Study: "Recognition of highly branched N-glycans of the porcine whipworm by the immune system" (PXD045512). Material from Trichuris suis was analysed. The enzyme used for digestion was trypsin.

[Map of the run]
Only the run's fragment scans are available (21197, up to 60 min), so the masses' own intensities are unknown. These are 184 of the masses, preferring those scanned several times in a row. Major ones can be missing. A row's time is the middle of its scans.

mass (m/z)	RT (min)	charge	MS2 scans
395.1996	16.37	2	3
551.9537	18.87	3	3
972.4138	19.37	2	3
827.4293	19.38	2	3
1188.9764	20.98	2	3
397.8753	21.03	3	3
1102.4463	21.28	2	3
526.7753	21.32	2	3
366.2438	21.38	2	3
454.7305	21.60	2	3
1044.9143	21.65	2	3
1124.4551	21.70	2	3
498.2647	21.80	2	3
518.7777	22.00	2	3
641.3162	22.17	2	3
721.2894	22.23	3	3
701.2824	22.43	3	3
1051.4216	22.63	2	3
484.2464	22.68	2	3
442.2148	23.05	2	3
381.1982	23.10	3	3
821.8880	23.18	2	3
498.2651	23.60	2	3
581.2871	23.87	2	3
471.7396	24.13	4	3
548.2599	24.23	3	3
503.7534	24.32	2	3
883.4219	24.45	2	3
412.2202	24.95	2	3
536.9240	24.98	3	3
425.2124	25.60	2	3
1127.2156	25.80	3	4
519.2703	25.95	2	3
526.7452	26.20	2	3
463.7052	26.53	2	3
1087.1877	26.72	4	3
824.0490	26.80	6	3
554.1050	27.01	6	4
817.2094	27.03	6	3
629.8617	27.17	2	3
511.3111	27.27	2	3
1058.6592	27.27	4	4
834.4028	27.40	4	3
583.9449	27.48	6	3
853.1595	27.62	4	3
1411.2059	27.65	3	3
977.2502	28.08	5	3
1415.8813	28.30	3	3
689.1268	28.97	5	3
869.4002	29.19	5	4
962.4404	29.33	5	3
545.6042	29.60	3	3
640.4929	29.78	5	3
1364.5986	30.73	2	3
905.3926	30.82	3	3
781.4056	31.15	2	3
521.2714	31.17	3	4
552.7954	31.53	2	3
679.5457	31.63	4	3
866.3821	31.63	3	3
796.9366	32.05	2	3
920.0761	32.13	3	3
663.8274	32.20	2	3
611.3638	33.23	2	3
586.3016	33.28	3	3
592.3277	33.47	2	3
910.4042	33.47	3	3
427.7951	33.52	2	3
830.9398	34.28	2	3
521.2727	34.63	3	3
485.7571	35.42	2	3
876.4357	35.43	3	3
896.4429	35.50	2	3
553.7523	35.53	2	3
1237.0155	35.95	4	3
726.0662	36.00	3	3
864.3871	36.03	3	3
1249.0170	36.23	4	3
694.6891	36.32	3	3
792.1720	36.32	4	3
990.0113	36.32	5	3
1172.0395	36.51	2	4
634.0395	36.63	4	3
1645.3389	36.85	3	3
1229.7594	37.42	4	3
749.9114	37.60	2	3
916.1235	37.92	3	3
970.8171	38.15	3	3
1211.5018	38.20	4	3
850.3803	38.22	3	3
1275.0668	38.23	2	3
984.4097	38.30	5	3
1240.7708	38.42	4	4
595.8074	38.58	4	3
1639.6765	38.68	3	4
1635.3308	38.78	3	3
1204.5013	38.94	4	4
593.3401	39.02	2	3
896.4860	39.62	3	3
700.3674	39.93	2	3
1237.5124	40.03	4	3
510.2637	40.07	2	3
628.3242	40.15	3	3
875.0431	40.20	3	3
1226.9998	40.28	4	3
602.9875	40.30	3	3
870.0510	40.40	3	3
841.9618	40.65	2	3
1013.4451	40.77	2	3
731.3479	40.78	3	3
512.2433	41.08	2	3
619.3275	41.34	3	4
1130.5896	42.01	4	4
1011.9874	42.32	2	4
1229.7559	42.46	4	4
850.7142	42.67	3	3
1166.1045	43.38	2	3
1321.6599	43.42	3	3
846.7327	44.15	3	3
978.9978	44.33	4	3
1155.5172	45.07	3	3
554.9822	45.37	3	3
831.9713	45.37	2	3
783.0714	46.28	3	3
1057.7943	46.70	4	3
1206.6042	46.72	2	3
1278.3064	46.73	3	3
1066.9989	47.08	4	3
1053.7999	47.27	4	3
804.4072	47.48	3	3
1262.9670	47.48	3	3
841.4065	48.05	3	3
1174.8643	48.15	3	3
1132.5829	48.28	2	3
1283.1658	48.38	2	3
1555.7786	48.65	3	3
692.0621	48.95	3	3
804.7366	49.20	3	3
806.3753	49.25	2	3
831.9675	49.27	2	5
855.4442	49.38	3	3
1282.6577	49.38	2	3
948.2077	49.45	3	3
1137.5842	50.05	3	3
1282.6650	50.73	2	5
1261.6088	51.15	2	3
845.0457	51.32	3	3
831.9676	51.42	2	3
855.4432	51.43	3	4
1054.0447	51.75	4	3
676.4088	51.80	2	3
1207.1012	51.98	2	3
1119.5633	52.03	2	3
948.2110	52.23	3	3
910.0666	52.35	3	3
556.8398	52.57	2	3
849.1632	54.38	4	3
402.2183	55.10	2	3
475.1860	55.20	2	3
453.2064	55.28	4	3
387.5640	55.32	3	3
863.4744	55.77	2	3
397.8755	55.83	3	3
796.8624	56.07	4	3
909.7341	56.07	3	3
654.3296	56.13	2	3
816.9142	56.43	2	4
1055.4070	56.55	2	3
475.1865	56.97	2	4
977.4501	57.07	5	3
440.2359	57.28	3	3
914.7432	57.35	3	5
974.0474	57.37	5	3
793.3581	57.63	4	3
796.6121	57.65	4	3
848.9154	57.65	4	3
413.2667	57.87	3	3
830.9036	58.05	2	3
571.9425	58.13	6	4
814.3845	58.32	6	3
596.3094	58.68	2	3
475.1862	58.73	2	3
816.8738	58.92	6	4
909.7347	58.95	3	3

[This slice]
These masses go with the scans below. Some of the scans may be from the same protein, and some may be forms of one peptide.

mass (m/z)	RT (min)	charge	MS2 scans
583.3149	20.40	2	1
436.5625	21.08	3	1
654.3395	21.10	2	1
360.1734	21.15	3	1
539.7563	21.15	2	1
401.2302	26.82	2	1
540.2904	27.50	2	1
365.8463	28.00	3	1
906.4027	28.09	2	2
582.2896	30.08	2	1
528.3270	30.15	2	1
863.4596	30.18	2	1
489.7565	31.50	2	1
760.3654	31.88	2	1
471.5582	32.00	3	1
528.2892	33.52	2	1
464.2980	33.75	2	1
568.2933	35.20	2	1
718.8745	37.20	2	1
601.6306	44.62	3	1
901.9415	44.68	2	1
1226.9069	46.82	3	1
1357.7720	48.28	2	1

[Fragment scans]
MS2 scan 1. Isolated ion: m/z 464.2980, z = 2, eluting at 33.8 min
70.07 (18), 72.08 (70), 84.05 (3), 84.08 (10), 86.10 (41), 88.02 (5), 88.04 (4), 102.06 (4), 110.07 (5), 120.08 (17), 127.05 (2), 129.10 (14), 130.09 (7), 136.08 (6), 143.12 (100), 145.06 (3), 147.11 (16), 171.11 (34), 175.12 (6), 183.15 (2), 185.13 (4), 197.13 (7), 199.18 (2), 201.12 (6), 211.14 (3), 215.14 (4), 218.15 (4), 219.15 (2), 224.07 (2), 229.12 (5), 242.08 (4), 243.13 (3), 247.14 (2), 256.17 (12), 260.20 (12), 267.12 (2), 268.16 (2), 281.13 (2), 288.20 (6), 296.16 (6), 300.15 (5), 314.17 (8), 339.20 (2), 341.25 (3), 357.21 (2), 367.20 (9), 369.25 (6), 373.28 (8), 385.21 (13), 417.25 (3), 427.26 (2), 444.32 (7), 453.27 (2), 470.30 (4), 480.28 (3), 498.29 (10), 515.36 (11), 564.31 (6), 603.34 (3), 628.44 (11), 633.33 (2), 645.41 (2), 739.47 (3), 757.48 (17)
Candidates, best first:
1. AVELAALLK	0.99
Source protein: Vitellogenin domain-containing protein (M514_02266, A0A085NKW0)
Ion assignments: y1 (147.11), y2 (260.20), y3 (373.28), y4 (444.32), y5 (515.36), y6 (628.44), y7 (757.48), b2 (171.11), b3 (300.15), y1-H2O (129.10), y1-NH3 (130.09), y7-H2O (739.47), a2 (143.12), int(LA) (185.13), int(VE-CO) (201.12), int(EL-CO) (215.14), int(VE) (229.12), int(EL) (243.13), int(LAA) (256.17), int(ELA-H2O) (296.16), int(ELA) (314.17), int(LAAL) (369.25), int(ELAA) (385.21), V immonium (72.08), E-H2O immonium (84.05), K-NH3 immonium (84.08), L/I immonium (86.10), E immonium (102.06)

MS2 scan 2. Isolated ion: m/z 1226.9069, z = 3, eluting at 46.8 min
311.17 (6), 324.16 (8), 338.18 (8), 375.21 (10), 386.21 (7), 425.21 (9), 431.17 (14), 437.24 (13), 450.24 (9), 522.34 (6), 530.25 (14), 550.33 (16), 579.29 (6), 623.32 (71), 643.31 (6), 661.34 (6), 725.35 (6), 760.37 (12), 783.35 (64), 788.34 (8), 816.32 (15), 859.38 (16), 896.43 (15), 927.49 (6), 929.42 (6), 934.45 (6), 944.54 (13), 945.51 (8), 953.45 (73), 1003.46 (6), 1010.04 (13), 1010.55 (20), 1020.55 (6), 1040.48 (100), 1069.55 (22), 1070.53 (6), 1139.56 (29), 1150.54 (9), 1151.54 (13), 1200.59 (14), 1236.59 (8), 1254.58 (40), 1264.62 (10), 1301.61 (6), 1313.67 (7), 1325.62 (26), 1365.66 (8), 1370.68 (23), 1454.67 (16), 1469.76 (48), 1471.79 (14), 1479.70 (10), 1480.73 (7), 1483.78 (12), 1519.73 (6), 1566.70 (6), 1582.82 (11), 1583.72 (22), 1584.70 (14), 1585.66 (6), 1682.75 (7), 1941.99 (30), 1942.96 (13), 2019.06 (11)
Candidates, best first:
1. GILSAFQ[+0.9840]NLYEETALESEVEEADVSGLC[+57.0215]PTSYR	0.35
2. GILSAFQN[+0.9840]LYEETALESEVEEADVSGLC[+57.0215]PTSYR	0.30
3. GILSAFQNLYEETALESEVEEADVSGLC[+57.0215]PTSYR as its M+1 isotope	0.15
Source protein: Vitellogenin domain-containing protein (M514_02266, A0A085NKW0)
Ion assignments under the best match: y2 (338.18), y3 (425.21), y5 (623.32), y6 (783.35), y7 (896.43), y8 (953.45), y9 (1040.48), y10 (1139.56), y11 (1254.58), y12 (1325.62), y13 (1454.67), y14 (1583.72), y15 (1682.75), b9 (945.51), y14-NH3 (1566.70), b9-H2O (927.49), int(EETA) (431.17)

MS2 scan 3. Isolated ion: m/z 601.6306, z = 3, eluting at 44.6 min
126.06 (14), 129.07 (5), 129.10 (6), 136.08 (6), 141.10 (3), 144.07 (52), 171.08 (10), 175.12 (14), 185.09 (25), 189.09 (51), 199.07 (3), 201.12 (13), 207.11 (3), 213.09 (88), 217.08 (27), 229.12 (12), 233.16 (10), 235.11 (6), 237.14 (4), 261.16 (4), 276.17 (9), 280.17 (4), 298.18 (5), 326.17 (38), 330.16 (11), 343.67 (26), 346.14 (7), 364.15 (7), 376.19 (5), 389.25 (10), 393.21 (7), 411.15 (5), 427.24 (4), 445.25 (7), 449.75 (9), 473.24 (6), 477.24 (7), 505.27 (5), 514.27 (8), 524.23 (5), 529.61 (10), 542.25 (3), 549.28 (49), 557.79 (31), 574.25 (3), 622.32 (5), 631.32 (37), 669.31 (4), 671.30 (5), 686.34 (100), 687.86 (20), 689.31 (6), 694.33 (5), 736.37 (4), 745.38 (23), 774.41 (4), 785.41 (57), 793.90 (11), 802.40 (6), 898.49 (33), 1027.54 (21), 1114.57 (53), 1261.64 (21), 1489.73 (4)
Candidates, best first:
1. DTPDLFSELVHC[+57.0215]LTR	0.99
Source protein: Vitellogenin domain-containing protein (M514_02266, A0A085NKW0)
Ion assignments: y1 (175.12), y2 (276.17), y3 (389.25), y4 (549.28), y5 (686.34), y5²⁺ (343.67), y6 (785.41), y6²⁺ (393.21), y7 (898.49), y7²⁺ (449.75), y8 (1027.54), y8²⁺ (514.27), y9 (1114.57), y9²⁺ (557.79), y10 (1261.64), y10²⁺ (631.32), y11²⁺ (687.86), y12²⁺ (745.38), y13²⁺ (793.90), y13³⁺ (529.61), b2 (217.08), y5-NH3 (669.31), y8-H2O²⁺ (505.27), y10-H2O²⁺ (622.32), y12-H2O²⁺ (736.37), b2-H2O (199.07), b4-H2O (411.15), b5-H2O (524.23), b6-H2O (671.30), a2 (189.09), int(PD-CO) (185.09), int(DL-CO) (201.12), int(FS-CO) (207.11), int(PD) (213.09), int(DL) (229.12), int(LF-CO) (233.16), int(FS) (235.11), int(VH) (237.14), int(LF) (261.16), int(PDL) (326.17), int(SEL) (330.16), int(FSE-H2O) (346.14), int(FSE) (364.15), int(DLF) (376.19), int(PDLF) (473.24), int(LFSE) (477.24)

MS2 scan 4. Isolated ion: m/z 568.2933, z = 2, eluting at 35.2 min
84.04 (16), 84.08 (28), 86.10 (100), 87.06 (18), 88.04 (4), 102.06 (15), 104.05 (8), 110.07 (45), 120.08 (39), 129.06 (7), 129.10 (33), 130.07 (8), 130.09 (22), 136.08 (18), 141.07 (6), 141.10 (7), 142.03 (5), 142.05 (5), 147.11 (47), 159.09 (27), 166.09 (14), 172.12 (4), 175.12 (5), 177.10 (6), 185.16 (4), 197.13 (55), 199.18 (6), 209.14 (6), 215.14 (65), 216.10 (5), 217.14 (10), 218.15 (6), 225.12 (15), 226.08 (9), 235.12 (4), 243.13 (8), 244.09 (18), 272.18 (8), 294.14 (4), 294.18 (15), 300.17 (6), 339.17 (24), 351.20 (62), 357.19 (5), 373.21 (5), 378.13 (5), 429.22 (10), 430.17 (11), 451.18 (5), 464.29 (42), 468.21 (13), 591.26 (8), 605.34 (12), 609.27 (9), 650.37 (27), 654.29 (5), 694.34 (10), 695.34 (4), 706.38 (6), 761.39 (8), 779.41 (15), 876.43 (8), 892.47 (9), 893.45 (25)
Candidates, best first:
1. ELNEWLGFK	0.99
Source protein: Vitellogenin domain-containing protein (M514_02266, A0A085NKW0)
Ion assignments: y1 (147.11), y2 (294.18), y3 (351.20), y4 (464.29), y5 (650.37), y6 (779.41), y7 (893.45), b2 (243.13), y1-H2O (129.10), y1-NH3 (130.09), y6-H2O (761.39), y7-NH3 (876.43), b2-H2O (225.12), b3-H2O (339.17), b4-H2O (468.21), b5-H2O (654.29), a1 (102.06), a2 (215.14), int(NE-CO) (216.10), int(NE-H2O) (226.08), int(NE) (244.09), int(WL-CO) (272.18), int(WL) (300.17), int(NEW) (430.17), E-H2O immonium (84.04), K-NH3 immonium (84.08), L/I immonium (86.10), N immonium (87.06), F immonium (120.08), W immonium (159.09)

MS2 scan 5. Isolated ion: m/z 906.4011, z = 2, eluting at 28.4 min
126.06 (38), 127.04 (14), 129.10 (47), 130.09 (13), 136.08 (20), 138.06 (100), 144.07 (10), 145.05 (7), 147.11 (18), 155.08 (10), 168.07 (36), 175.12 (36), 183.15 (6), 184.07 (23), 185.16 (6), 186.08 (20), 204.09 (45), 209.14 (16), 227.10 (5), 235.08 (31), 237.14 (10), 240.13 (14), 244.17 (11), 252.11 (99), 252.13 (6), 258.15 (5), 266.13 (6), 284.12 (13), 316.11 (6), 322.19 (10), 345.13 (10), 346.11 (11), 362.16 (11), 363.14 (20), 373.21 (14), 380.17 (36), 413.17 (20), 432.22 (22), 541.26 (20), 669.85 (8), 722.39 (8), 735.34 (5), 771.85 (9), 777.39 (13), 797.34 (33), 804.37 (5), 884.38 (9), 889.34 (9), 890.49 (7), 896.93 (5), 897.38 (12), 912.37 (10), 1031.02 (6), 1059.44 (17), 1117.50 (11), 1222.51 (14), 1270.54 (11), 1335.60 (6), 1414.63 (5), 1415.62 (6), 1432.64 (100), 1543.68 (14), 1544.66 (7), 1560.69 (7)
Candidates, best first:
1. NHQPLYFDYSDQER	0.99
Source protein: Vitellogenin domain-containing protein (M514_02266, A0A085NKW0)
Ion assignments: y1 (175.12), y3 (432.22), y6 (797.34), y7 (912.37), y8 (1059.44), y9 (1222.51), y11 (1432.64), y12 (1560.69), b2 (252.11), b3 (380.17), y11-H2O (1414.63), y11-NH3 (1415.62), y12-NH3 (1543.68), y12-H2O²⁺ (771.85), b2-NH3 (235.08), b3-H2O (362.16), b3-NH3 (363.14), int(HQ) (266.13), Y immonium (136.08)

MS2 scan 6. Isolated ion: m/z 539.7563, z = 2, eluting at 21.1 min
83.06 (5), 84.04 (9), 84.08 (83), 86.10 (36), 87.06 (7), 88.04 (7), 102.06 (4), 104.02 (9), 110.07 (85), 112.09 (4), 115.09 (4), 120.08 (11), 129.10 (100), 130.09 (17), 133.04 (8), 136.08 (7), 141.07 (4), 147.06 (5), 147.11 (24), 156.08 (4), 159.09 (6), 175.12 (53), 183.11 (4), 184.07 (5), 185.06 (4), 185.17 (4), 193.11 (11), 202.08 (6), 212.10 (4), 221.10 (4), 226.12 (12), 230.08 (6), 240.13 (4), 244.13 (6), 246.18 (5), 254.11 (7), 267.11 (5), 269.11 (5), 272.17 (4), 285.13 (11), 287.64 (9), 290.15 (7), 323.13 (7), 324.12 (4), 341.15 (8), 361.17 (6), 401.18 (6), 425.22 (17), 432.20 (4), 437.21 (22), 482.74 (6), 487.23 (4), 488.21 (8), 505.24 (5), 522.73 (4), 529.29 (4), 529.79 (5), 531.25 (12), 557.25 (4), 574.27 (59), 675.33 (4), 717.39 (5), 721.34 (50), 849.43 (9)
Candidates, best first:
1. NDKFHFDR	0.99
Source protein: Vitellogenin domain-containing protein (M514_02266, A0A085NKW0)
Ion assignments: y1 (175.12), y2 (290.15), y3 (437.21), y4 (574.27), y4²⁺ (287.64), y5 (721.34), y5²⁺ (361.17), y6 (849.43), y6²⁺ (425.22), y7²⁺ (482.74), b2 (230.08), b4 (505.24), y4-NH3 (557.25), b3-NH3 (341.15), b4-H2O (487.23), b4-NH3 (488.21), a1 (87.06), a2 (202.08), precursor-NH3²⁺ (531.25), int(DK) (244.13), int(FH) (285.13), int(FHF) (432.20), K-NH3 immonium (84.08), D immonium (88.04), H immonium (110.07), R-NH3 immonium (112.09), F immonium (120.08)

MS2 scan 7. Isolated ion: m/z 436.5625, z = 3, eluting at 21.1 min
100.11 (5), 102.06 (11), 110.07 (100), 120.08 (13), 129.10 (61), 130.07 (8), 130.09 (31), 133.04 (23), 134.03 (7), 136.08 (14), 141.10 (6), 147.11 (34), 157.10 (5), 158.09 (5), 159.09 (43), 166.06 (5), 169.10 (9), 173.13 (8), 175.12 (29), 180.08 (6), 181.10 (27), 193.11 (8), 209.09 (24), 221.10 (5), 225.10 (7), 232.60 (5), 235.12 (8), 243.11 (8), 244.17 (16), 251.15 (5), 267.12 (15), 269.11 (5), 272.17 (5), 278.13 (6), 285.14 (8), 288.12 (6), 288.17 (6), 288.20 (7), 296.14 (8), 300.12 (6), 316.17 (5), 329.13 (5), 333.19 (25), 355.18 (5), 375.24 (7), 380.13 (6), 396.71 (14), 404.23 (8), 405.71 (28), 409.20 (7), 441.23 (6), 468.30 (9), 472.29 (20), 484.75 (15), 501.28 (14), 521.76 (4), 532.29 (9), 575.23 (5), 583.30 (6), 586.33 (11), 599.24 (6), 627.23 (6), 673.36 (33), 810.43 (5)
Candidates, best first:
1. EPISAHSNPSIR	0.99
Source protein: Vitellogenin domain-containing protein (M514_02266, A0A085NKW0)
Ion assignments: y1 (175.12), y2 (288.20), y3 (375.24), y4 (472.29), y5 (586.33), y6 (673.36), y7 (810.43), y7²⁺ (405.71), y8²⁺ (441.23), y9²⁺ (484.75), y1-NH3 (158.09), y7-H2O²⁺ (396.71), y10-H2O²⁺ (532.29), b2-H2O (209.09), a1 (102.06), int(SAH-H2O) (278.13), int(SAH) (296.14), H immonium (110.07)

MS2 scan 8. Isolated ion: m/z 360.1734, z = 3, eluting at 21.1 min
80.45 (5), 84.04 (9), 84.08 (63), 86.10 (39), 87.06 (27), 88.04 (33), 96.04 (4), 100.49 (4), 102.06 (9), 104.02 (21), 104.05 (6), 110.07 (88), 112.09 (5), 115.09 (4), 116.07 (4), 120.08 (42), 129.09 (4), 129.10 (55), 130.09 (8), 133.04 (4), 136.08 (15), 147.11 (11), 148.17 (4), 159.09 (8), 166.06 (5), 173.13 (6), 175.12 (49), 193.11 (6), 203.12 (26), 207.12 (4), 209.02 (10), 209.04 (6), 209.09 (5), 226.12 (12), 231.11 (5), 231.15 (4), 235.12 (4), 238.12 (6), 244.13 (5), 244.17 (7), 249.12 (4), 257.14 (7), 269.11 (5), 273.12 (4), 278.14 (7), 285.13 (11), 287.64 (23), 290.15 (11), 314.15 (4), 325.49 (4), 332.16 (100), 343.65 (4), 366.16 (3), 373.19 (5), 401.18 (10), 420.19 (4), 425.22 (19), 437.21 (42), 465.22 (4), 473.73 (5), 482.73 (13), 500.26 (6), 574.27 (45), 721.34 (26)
Same neutral mass as scan 6, in a different charge state and at about the same time. Recurring here: scan 6's y1, y2, y3, y4, y4²⁺, y5, y6²⁺ and y7²⁺.
Candidates, best first:
1. NDKFHFDR	0.99
Source protein: Vitellogenin domain-containing protein (M514_02266, A0A085NKW0)
Ion assignments: y1 (175.12), y2 (290.15), y3 (437.21), y4 (574.27), y4²⁺ (287.64), y5 (721.34), y6²⁺ (425.22), y7²⁺ (482.73), y2-NH3 (273.12), y3-NH3 (420.19), y7-H2O²⁺ (473.73), a1 (87.06), K-NH3 immonium (84.08), D immonium (88.04), H immonium (110.07), R-NH3 immonium (112.09), F immonium (120.08)

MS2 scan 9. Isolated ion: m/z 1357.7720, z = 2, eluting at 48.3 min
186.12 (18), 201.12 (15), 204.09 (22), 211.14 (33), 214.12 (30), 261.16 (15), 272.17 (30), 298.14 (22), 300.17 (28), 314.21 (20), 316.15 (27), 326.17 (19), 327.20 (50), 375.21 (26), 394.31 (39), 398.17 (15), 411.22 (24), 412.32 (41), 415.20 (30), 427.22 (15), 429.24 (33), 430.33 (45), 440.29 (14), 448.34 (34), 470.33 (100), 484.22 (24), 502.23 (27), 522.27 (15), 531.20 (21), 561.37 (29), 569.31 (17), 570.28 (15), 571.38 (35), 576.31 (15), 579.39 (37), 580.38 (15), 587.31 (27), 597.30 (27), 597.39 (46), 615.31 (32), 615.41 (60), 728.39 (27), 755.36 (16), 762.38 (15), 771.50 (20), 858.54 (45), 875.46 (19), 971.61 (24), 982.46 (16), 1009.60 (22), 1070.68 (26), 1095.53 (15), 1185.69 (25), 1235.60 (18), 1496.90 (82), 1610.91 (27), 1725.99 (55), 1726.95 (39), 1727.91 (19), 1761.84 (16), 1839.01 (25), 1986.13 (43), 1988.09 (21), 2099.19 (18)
Candidates, best first:
1. WLDSLIFIDNPTLDVISSLTPLIK as its M+1 isotope	0.90
Source protein: Vitellogenin domain-containing protein (M514_02266, A0A085NKW0)
Ion assignments: y4 (470.33), y5 (571.38), y7 (771.50), y8 (858.54), y9 (971.61), y10 (1070.68), y11 (1185.69), y14 (1496.90), y15 (1610.91), y16 (1725.99), y17 (1839.01), y18 (1986.13), y19 (2099.19), b2 (300.17), b3 (415.20), b4 (502.23), b5 (615.31), b6 (728.39), b7 (875.46), b4-H2O (484.22), b5-H2O (597.30), a2 (272.17), a5 (587.31), int(SL) (201.12), int(PL) (211.14), int(IF) (261.16), int(LDS-H2O) (298.14), int(SLI) (314.21), int(LDS) (316.15)

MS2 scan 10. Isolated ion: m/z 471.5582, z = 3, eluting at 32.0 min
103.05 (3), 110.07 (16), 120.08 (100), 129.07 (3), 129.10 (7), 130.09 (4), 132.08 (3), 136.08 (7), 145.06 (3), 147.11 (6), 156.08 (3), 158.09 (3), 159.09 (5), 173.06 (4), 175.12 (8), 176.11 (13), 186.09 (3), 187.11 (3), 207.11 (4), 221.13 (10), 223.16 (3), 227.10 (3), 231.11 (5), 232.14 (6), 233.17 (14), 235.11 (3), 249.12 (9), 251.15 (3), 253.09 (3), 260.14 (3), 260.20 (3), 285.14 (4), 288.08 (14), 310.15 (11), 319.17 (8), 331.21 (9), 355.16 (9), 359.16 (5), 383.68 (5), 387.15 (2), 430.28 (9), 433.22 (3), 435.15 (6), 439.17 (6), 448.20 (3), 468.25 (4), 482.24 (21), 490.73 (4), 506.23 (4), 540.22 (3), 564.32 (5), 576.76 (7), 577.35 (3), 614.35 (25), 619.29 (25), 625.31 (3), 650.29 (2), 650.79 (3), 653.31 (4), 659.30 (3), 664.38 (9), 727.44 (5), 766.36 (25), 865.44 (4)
Candidates, best first:
1. IFGDDVFHYSGR	0.99
Source protein: Vitellogenin domain-containing protein (M514_02266, A0A085NKW0)
Ion assignments: y1 (175.12), y2 (232.14), y3 (319.17), y4 (482.24), y5 (619.29), y5²⁺ (310.15), y6 (766.36), y6²⁺ (383.68), y7 (865.44), y7²⁺ (433.22), y8²⁺ (490.73), y10²⁺ (576.76), y11²⁺ (650.29), y1-NH3 (158.09), a2 (233.17), int(SG) (145.06), int(GD) (173.06), int(FH) (285.14), int(GDD) (288.08), int(GDDV) (387.15), int(FGDD) (435.15), int(FHY) (448.20), H immonium (110.07), F immonium (120.08), Y immonium (136.08), y11²⁺ iso1 (650.79)

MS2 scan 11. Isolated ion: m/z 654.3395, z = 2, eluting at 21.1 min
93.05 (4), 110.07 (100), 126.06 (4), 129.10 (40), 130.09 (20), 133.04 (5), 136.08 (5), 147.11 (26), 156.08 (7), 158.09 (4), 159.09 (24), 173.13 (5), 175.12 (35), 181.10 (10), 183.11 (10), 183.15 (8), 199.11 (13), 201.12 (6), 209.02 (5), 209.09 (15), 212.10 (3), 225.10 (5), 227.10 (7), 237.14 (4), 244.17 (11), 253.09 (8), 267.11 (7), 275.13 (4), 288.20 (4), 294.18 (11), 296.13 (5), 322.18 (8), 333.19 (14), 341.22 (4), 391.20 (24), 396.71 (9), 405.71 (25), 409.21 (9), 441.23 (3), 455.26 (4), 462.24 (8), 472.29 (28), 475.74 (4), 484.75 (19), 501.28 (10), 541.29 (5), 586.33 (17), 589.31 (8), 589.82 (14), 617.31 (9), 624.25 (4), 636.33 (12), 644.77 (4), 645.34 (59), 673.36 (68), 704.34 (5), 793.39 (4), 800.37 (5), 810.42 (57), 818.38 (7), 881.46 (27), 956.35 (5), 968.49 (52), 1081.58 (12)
The same neutral mass as scan 7, in a different charge state and at about the same time. The peaks in common include scan 7's y2, y4, y5, y6, y7, y7²⁺, y8²⁺ and y9²⁺.
Candidates, best first:
1. EPISAHSNPSIR	0.99
Source protein: Vitellogenin domain-containing protein (M514_02266, A0A085NKW0)
Ion assignments: y1 (175.12), y2 (288.20), y4 (472.29), y5 (586.33), y6 (673.36), y7 (810.42), y7²⁺ (405.71), y8 (881.46), y8²⁺ (441.23), y9 (968.49), y9²⁺ (484.75), y10 (1081.58), y10²⁺ (541.29), y11²⁺ (589.82), b2 (227.10), y1-NH3 (158.09), y4-NH3 (455.26), y7-H2O²⁺ (396.71), y9-H2O²⁺ (475.74), b2-H2O (209.09), b3-H2O (322.18), b4-H2O (409.21), b6-H2O (617.31), b7-H2O (704.34), b8-H2O (818.38), a2 (199.11), precursor-H2O²⁺ (645.34), int(IS-CO) (173.13), int(IS-H2O) (183.11), int(IS) (201.12), int(NP) (212.10), int(HS) (225.10), int(SAH) (296.13), H immonium (110.07)

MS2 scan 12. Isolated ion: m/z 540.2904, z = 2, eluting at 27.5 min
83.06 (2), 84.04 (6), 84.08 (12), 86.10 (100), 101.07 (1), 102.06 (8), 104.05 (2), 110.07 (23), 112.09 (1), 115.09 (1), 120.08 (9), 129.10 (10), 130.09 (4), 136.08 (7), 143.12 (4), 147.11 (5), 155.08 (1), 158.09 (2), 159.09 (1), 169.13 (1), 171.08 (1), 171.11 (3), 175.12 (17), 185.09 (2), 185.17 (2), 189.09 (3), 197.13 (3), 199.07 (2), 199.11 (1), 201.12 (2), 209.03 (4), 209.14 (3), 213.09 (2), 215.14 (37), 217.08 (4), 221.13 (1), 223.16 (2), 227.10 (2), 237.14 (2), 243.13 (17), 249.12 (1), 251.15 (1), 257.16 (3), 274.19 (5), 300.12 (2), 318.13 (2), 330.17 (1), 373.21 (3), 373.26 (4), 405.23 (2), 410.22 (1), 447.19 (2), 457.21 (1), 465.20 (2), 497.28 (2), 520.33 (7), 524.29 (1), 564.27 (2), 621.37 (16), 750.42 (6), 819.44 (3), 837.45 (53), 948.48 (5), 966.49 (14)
Candidates, best first:
1. IESETFVVR	0.99
Source protein: Vitellogenin domain-containing protein (M514_02266, A0A085NKW0)
Ion assignments: y1 (175.12), y2 (274.19), y3 (373.26), y4 (520.33), y5 (621.37), y6 (750.42), y7 (837.45), y8 (966.49), b2 (243.13), b3 (330.17), y1-NH3 (158.09), y2-NH3 (257.16), y7-H2O (819.44), y7-H2O²⁺ (410.22), y8-H2O (948.48), a2 (215.14), int(ES-CO) (189.09), int(ES-H2O) (199.07), int(ES) (217.08), int(TF-CO) (221.13), int(TF) (249.12), int(SET-H2O) (300.12), int(SET) (318.13), int(SETF) (465.20), E-H2O immonium (84.04), L/I immonium (86.10), E immonium (102.06), R-NH3 immonium (112.09), F immonium (120.08)

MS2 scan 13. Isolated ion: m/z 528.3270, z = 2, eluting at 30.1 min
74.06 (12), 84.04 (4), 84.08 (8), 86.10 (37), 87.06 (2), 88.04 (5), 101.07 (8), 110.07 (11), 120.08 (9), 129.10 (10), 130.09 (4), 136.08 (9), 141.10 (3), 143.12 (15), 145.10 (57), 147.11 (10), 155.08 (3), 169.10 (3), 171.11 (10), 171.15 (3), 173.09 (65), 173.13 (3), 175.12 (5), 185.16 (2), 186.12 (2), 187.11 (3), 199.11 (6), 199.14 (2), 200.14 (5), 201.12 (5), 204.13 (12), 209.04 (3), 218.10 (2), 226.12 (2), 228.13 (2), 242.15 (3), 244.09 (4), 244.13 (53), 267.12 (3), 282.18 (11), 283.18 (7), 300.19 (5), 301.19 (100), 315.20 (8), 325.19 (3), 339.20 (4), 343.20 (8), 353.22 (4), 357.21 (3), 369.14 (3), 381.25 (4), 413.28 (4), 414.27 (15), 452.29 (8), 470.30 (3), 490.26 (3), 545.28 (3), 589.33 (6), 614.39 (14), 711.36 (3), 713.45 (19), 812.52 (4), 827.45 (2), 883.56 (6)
Candidates, best first:
1. TAAVVSILPGK	0.99
Source protein: Vitellogenin domain-containing protein (M514_02266, A0A085NKW0)
Ion assignments: y1 (147.11), y2 (204.13), y3 (301.19), y4 (414.27), y6 (614.39), y7 (713.45), y8 (812.52), y9 (883.56), b2 (173.09), b3 (244.13), b4 (343.20), y1-H2O (129.10), y1-NH3 (130.09), y2-H2O (186.12), y2-NH3 (187.11), y3-H2O (283.18), b2-H2O (155.08), b3-H2O (226.12), b4-H2O (325.19), a1 (74.06), a2 (145.10), a4 (315.20), int(AV-CO) (143.12), int(AV) (171.11), int(VV-CO) (171.15), int(SI-CO) (173.13), int(VV) (199.14), int(SI) (201.12), int(AAV) (242.15), int(VSI-H2O) (282.18), int(VSI) (300.19), int(AVVS) (357.21), int(ILPG) (381.25), int(VSIL) (413.28), K-NH3 immonium (84.08), L/I immonium (86.10)

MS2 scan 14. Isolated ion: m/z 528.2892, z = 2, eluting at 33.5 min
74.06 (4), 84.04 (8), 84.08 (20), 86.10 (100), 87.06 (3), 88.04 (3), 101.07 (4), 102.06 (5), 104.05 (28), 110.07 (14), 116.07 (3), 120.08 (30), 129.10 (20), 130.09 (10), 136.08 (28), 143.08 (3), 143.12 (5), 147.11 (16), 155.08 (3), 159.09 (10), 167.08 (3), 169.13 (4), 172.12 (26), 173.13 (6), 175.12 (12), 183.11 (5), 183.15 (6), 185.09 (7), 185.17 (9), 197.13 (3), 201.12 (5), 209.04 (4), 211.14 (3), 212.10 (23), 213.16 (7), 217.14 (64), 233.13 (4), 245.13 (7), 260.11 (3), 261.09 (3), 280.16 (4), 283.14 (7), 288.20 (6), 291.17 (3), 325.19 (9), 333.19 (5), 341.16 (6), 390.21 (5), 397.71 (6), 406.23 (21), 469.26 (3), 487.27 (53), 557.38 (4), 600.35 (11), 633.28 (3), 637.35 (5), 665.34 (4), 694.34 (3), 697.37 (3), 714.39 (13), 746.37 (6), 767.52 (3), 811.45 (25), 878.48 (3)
Candidates, best first: no reliable match

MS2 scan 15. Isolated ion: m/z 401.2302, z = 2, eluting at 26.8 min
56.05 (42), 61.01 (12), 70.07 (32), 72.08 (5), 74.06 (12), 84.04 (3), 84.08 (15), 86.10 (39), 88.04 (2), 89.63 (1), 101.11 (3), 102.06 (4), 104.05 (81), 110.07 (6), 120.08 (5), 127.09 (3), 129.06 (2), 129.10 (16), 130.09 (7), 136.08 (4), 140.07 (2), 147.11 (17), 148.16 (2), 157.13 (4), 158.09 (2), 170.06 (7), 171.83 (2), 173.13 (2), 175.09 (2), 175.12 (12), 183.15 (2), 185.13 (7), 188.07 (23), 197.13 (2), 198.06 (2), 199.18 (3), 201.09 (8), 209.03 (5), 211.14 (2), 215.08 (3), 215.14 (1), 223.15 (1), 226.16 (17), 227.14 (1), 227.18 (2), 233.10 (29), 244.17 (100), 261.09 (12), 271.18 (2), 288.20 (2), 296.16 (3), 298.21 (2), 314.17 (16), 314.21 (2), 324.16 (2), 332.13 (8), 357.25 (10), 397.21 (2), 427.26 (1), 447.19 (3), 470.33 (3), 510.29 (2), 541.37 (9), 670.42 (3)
Candidates, best first:
1. MEALLPK	0.99
Source protein: Vitellogenin domain-containing protein (M514_02266, A0A085NKW0)
Ion assignments: y1 (147.11), y2 (244.17), y3 (357.25), y4 (470.33), y5 (541.37), y6 (670.42), b2 (261.09), b3 (332.13), y1-H2O (129.10), y1-NH3 (130.09), y2-H2O (226.16), y2-NH3 (227.14), a2 (233.10), int(AL-CO) (157.13), int(LP-CO) (183.15), int(AL) (185.13), int(LL-CO) (199.18), int(EA) (201.09), int(LP) (211.14), int(LL) (227.18), int(EAL-H2O) (296.16), int(ALL) (298.21), int(EAL) (314.17), int(EALL) (427.26), P immonium (70.07), E-H2O immonium (84.04), K-NH3 immonium (84.08), L/I immonium (86.10), K immonium (101.11), E immonium (102.06), M immonium (104.05)

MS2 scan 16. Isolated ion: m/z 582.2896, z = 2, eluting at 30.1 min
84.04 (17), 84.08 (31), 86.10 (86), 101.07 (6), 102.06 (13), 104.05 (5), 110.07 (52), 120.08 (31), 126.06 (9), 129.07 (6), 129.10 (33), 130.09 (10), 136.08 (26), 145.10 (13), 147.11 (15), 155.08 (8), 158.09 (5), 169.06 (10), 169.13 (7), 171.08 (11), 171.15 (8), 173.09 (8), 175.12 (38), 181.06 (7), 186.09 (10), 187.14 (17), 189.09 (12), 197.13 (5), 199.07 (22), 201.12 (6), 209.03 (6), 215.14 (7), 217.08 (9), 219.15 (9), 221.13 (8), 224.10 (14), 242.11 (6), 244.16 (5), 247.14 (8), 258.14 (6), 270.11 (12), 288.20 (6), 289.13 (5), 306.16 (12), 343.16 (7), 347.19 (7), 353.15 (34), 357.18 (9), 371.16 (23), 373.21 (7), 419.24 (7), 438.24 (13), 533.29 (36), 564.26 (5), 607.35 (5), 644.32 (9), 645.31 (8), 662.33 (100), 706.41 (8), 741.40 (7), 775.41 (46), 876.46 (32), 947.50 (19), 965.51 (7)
Candidates, best first:
1. ESATIENLMR	0.99
Source protein: Vitellogenin domain-containing protein (M514_02266, A0A085NKW0)
Ion assignments: y1 (175.12), y2 (306.16), y3 (419.24), y4 (533.29), y5 (662.33), y6 (775.41), y7 (876.46), y8 (947.50), b2 (217.08), y1-NH3 (158.09), y2-NH3 (289.13), y5-H2O (644.32), y5-NH3 (645.31), b2-H2O (199.07), b3-H2O (270.11), b4-H2O (371.16), a1 (102.06), a2 (189.09), int(AT-CO) (145.10), int(AT-H2O) (155.08), int(AT) (173.09), int(TI-CO) (187.14), int(TI-H2O) (197.13), int(TI) (215.14), int(IEN) (357.18), int(SATI) (373.21), E-H2O immonium (84.04), L/I immonium (86.10), M immonium (104.05)

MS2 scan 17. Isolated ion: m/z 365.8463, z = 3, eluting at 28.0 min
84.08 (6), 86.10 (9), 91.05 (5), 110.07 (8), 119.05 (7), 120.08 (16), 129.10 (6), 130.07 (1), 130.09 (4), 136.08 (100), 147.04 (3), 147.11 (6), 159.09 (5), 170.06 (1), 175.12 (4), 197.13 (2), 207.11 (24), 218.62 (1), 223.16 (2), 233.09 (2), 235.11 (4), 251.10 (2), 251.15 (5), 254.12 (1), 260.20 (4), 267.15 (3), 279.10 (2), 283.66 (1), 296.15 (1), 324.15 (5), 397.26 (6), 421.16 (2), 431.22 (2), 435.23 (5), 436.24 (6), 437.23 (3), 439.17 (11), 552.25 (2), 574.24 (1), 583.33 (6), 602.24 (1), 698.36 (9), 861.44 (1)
Candidates, best first:
1. YAYDWHLK	0.99
Source protein: Vitellogenin domain-containing protein (M514_02266, A0A085NKW0)
Ion assignments: y1 (147.11), y2 (260.20), y3 (397.26), y4 (583.33), y5 (698.36), y6²⁺ (431.22), b2 (235.11), y1-H2O (129.10), y1-NH3 (130.09), y4-NH3²⁺ (283.66), a2 (207.11), int(HL-CO) (223.16), int(YD-CO) (251.10), int(HL) (251.15), int(YD) (279.10), int(WH-CO) (296.15), int(WH) (324.15), int(WHL) (437.23), int(DWH) (439.17), int(DWHL) (552.25), int(YDWH) (602.24), K-NH3 immonium (84.08), L/I immonium (86.10), H immonium (110.07), Y immonium (136.08), W immonium (159.09)

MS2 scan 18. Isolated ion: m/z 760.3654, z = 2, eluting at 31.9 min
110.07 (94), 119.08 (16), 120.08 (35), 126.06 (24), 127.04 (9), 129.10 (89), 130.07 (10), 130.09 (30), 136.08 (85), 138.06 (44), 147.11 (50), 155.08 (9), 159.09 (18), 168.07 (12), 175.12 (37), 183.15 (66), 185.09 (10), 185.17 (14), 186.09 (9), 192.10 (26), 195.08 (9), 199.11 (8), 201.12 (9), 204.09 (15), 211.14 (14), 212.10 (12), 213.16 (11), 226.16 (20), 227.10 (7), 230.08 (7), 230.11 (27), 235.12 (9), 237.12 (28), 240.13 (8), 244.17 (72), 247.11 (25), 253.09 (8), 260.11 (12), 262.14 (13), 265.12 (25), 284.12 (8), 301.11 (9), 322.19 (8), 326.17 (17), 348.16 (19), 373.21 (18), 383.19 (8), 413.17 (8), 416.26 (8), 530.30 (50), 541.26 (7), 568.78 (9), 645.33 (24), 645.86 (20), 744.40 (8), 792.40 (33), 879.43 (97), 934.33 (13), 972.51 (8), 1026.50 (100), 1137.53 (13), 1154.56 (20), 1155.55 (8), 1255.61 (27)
Candidates, best first:
1. YTTQFSFDNGAIR	0.99
Source protein: Vitellogenin domain-containing protein (M514_02266, A0A085NKW0)
Ion assignments: y1 (175.12), y4 (416.26), y5 (530.30), y6 (645.33), y7 (792.40), y8 (879.43), y9 (1026.50), y10 (1154.56), y11 (1255.61), b2 (265.12), y10-NH3 (1137.53), y10-H2O²⁺ (568.78), b2-H2O (247.11), b3-H2O (348.16), a2 (237.12), int(TQ-H2O) (212.10), int(DN) (230.08), int(TQ) (230.11), F immonium (120.08), Y immonium (136.08)

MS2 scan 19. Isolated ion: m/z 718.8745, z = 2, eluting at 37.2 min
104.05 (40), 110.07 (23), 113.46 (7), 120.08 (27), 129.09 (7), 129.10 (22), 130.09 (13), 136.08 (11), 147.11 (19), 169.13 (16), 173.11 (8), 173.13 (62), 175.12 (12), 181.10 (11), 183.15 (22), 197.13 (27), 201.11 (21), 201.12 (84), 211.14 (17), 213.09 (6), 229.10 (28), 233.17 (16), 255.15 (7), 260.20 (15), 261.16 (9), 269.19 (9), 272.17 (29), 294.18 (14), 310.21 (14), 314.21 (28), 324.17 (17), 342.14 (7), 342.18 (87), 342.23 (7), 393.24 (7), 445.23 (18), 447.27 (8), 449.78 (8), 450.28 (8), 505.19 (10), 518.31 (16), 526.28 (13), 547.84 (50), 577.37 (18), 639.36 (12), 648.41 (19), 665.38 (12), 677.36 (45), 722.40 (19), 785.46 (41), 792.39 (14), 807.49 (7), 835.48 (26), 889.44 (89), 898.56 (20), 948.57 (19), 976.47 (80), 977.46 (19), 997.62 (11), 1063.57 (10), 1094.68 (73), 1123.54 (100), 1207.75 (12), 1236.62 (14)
Candidates, best first:
1. SLIFSPDEYIPR	0.99
Source protein: Vitellogenin domain-containing protein (M514_02266, A0A085NKW0)
Ion assignments: y1 (175.12), y2 (272.17), y5 (677.36), y6 (792.39), y7²⁺ (445.23), y8 (976.47), y9 (1123.54), y10 (1236.62), b2 (201.12), b3 (314.21), b8 (889.44), y2-NH3 (255.15), a2 (173.13), int(IP-CO) (183.15), int(IP) (211.14), int(PD) (213.09), int(IF-CO) (233.17), int(IF) (261.16), F immonium (120.08), Y immonium (136.08)
Probably mixed in: MPLPVIHAFGILK (2+, m/z 718.43): y1 (147.11), b2 (229.10), y2 (260.20), b3 (342.18), y5 (577.37), y6 (648.41), y7 (785.46), y8 (898.56), y9 (997.62), b10 (1063.57), y10 (1094.68), y11 (1207.75)

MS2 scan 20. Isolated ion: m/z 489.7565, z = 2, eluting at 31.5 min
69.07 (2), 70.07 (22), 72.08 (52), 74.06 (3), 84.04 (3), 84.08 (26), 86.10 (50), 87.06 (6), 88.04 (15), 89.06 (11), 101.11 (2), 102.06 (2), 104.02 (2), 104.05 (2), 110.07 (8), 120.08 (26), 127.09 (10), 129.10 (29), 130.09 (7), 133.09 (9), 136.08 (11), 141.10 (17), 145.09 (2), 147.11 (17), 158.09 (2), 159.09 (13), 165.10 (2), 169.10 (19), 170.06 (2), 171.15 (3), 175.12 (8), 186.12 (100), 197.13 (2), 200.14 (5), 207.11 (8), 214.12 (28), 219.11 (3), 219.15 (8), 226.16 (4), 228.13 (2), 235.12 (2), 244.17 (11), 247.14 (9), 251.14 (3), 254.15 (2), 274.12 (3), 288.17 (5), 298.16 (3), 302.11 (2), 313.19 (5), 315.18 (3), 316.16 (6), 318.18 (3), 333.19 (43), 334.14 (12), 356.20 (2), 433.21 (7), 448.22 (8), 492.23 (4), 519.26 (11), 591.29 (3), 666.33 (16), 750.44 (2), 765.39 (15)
Candidates, best first:
1. NVVFADWK	0.99
Source protein: Vitellogenin domain-containing protein (M514_02266, A0A085NKW0)
Ion assignments: y1 (147.11), y2 (333.19), y3 (448.22), y4 (519.26), y5 (666.33), y6 (765.39), b2 (214.12), b3 (313.19), y1-H2O (129.10), y1-NH3 (130.09), y2-H2O (315.18), y2-NH3 (316.16), a1 (87.06), a2 (186.12), int(FA) (219.11), int(VF-CO) (219.15), int(VF) (247.14), int(DW-CO) (274.12), int(DW) (302.11), int(VFA) (318.18), int(FAD) (334.14), int(VFAD) (433.21), V immonium (72.08), K-NH3 immonium (84.08), D immonium (88.04), K immonium (101.11), F immonium (120.08), W immonium (159.09)

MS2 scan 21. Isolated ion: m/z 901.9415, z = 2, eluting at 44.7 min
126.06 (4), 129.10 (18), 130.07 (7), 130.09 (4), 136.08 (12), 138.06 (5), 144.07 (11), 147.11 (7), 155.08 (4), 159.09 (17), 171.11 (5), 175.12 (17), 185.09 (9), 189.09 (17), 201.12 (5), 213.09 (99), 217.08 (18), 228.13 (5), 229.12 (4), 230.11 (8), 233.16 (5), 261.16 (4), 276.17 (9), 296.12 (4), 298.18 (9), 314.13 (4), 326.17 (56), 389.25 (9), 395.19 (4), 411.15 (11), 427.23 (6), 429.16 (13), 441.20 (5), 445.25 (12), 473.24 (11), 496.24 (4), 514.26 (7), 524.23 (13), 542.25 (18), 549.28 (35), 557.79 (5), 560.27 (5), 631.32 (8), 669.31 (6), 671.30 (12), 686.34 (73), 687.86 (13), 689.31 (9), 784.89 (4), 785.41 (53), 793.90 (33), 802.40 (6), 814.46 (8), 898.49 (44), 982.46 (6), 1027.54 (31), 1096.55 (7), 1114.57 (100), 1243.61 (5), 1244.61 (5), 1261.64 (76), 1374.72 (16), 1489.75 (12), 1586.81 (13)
Same neutral mass as scan 3, at another charge and at about the same time. Shared peaks include that scan's y7, y8, y9, y9²⁺, y10, y10²⁺, y11²⁺ and y13²⁺.
Candidates, best first:
1. DTPDLFSELVHC[+57.0215]LTR	0.99
Source protein: Vitellogenin domain-containing protein (M514_02266, A0A085NKW0)
Ion assignments: y1 (175.12), y2 (276.17), y3 (389.25), y4 (549.28), y5 (686.34), y6 (785.41), y7 (898.49), y8 (1027.54), y9 (1114.57), y9²⁺ (557.79), y10 (1261.64), y10²⁺ (631.32), y11 (1374.72), y11²⁺ (687.86), y12 (1489.75), y13 (1586.81), y13²⁺ (793.90), b2 (217.08), b3 (314.13), b4 (429.16), b5 (542.25), b6 (689.31), y5-NH3 (669.31), y9-H2O (1096.55), y10-NH3 (1244.61), b3-H2O (296.12), b4-H2O (411.15), b5-H2O (524.23), b6-H2O (671.30), a2 (189.09), int(PD-CO) (185.09), int(DL-CO) (201.12), int(PD) (213.09), int(DL) (229.12), int(LF-CO) (233.16), int(LF) (261.16), int(PDL) (326.17), int(PDLF) (473.24), int(PDLFS) (560.27)

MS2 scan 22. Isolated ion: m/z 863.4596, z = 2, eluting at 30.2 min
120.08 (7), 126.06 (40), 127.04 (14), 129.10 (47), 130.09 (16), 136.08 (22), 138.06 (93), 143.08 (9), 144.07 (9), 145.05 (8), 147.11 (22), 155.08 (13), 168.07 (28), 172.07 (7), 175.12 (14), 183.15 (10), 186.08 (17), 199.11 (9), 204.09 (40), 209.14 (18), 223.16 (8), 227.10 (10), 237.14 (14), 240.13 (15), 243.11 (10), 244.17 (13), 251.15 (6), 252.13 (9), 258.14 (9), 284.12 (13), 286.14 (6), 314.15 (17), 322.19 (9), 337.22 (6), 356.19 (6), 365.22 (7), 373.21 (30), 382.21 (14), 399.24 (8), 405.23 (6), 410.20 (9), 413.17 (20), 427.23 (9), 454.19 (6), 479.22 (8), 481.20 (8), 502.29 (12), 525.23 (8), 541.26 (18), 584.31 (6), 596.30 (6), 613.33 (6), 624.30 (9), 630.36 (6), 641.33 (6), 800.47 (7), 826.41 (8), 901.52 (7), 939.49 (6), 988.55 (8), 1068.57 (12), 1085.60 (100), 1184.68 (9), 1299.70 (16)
Candidates, best first:
1. AAGNIDVPSTGLQNQLK	0.99
Source protein: Vitellogenin domain-containing protein (M514_02266, A0A085NKW0)
Ion assignments: y1 (147.11), y4 (502.29), y5 (630.36), y7 (800.47), y8 (901.52), y9 (988.55), y10 (1085.60), y11 (1184.68), y12 (1299.70), b2 (143.08), b4 (314.15), b5 (427.23), b7 (641.33), y1-H2O (129.10), y1-NH3 (130.09), y5-NH3 (613.33), y10-NH3 (1068.57), b5-NH3 (410.20), b6-NH3 (525.23), b7-NH3 (624.30), a5 (399.24), int(AGN) (243.11), int(PST) (286.14), int(LQN) (356.19), int(PSTGLQ) (584.31)

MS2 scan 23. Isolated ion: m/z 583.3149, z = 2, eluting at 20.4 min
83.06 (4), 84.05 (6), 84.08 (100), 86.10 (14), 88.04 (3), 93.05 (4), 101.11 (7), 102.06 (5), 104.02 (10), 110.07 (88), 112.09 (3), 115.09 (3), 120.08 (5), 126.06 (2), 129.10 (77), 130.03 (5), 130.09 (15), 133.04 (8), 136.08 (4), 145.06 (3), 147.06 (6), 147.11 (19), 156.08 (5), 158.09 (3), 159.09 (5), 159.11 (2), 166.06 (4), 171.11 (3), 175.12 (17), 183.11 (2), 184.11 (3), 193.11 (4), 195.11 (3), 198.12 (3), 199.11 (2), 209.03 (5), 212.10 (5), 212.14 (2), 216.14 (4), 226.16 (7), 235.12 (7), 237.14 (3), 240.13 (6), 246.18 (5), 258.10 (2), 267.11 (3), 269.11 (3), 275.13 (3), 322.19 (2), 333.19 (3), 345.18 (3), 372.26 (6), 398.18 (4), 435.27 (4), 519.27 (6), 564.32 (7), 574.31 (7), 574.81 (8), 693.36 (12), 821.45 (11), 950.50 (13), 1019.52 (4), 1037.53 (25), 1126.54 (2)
Candidates, best first:
1. KSEKEELFR	0.99
Source protein: Vitellogenin domain-containing protein (M514_02266, A0A085NKW0)
Ion assignments: y1 (175.12), y2 (322.19), y3 (435.27), y4 (564.32), y5 (693.36), y6 (821.45), y7 (950.50), y8 (1037.53), y8²⁺ (519.27), b2 (216.14), b3 (345.18), y1-NH3 (158.09), y8-H2O (1019.52), b2-H2O (198.12), b2-NH3 (199.11), a1 (101.11), precursor-H2O²⁺ (574.31), precursor-NH3²⁺ (574.81), E-H2O immonium (84.05), K-NH3 immonium (84.08), L/I immonium (86.10), E immonium (102.06), R-NH3 immonium (112.09), F immonium (120.08)

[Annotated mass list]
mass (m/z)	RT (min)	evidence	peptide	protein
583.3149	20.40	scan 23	KSEKEELFR	Vitellogenin domain-containing protein (A0A085NKW0)
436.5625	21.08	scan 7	EPISAHSNPSIR	Vitellogenin domain-containing protein (A0A085NKW0)
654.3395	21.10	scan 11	EPISAHSNPSIR	Vitellogenin domain-containing protein (A0A085NKW0)
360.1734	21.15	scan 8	NDKFHFDR	Vitellogenin domain-containing protein (A0A085NKW0)
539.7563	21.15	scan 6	NDKFHFDR	Vitellogenin domain-containing protein (A0A085NKW0)
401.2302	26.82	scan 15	MEALLPK	Vitellogenin domain-containing protein (A0A085NKW0)
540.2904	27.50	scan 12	IESETFVVR	Vitellogenin domain-containing protein (A0A085NKW0)
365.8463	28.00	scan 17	YAYDWHLK	Vitellogenin domain-containing protein (A0A085NKW0)
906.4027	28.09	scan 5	NHQPLYFDYSDQER	Vitellogenin domain-containing protein (A0A085NKW0)
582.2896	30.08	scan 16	ESATIENLMR	Vitellogenin domain-containing protein (A0A085NKW0)
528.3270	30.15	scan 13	TAAVVSILPGK	Vitellogenin domain-containing protein (A0A085NKW0)
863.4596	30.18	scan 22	AAGNIDVPSTGLQNQLK	Vitellogenin domain-containing protein (A0A085NKW0)
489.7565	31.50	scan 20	NVVFADWK	Vitellogenin domain-containing protein (A0A085NKW0)
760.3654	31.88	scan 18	YTTQFSFDNGAIR	Vitellogenin domain-containing protein (A0A085NKW0)
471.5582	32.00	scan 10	IFGDDVFHYSGR	Vitellogenin domain-containing protein (A0A085NKW0)
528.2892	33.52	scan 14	unknown	-
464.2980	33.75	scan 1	AVELAALLK	Vitellogenin domain-containing protein (A0A085NKW0)
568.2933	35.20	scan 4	ELNEWLGFK	Vitellogenin domain-containing protein (A0A085NKW0)
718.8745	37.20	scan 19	SLIFSPDEYIPR	Vitellogenin domain-containing protein (A0A085NKW0)
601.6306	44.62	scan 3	DTPDLFSELVHC[+57.0215]LTR	Vitellogenin domain-containing protein (A0A085NKW0)
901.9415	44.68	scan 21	DTPDLFSELVHC[+57.0215]LTR	Vitellogenin domain-containing protein (A0A085NKW0)
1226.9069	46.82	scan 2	GILSAFQ[+0.9840]NLYEETALESEVEEADVSGLC[+57.0215]PTSYR (modification uncertain)	Vitellogenin domain-containing protein (A0A085NKW0)
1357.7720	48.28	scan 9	WLDSLIFIDNPTLDVISSLTPLIK as its M+1 isotope	Vitellogenin domain-containing protein (A0A085NKW0)

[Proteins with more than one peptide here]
- Scans 1, 2, 3, 4, 5, 6, 7, 8, 9, 10, 11, 12, 13, 15, 16, 17, 18, 19, 20, 21, 22 and 23: 19 peptides of Vitellogenin domain-containing protein (M514_02266, A0A085NKW0). These scans cover residues 36-43, 47-54, 112-124, 142-174, 280-293, 303-309, 320-334, 393-425, 478-494, 635-646, 697-708, 732-743, 753-762, 775-782, 837-847, 863-871, 892-900 and 924-932 of its 3254 residues.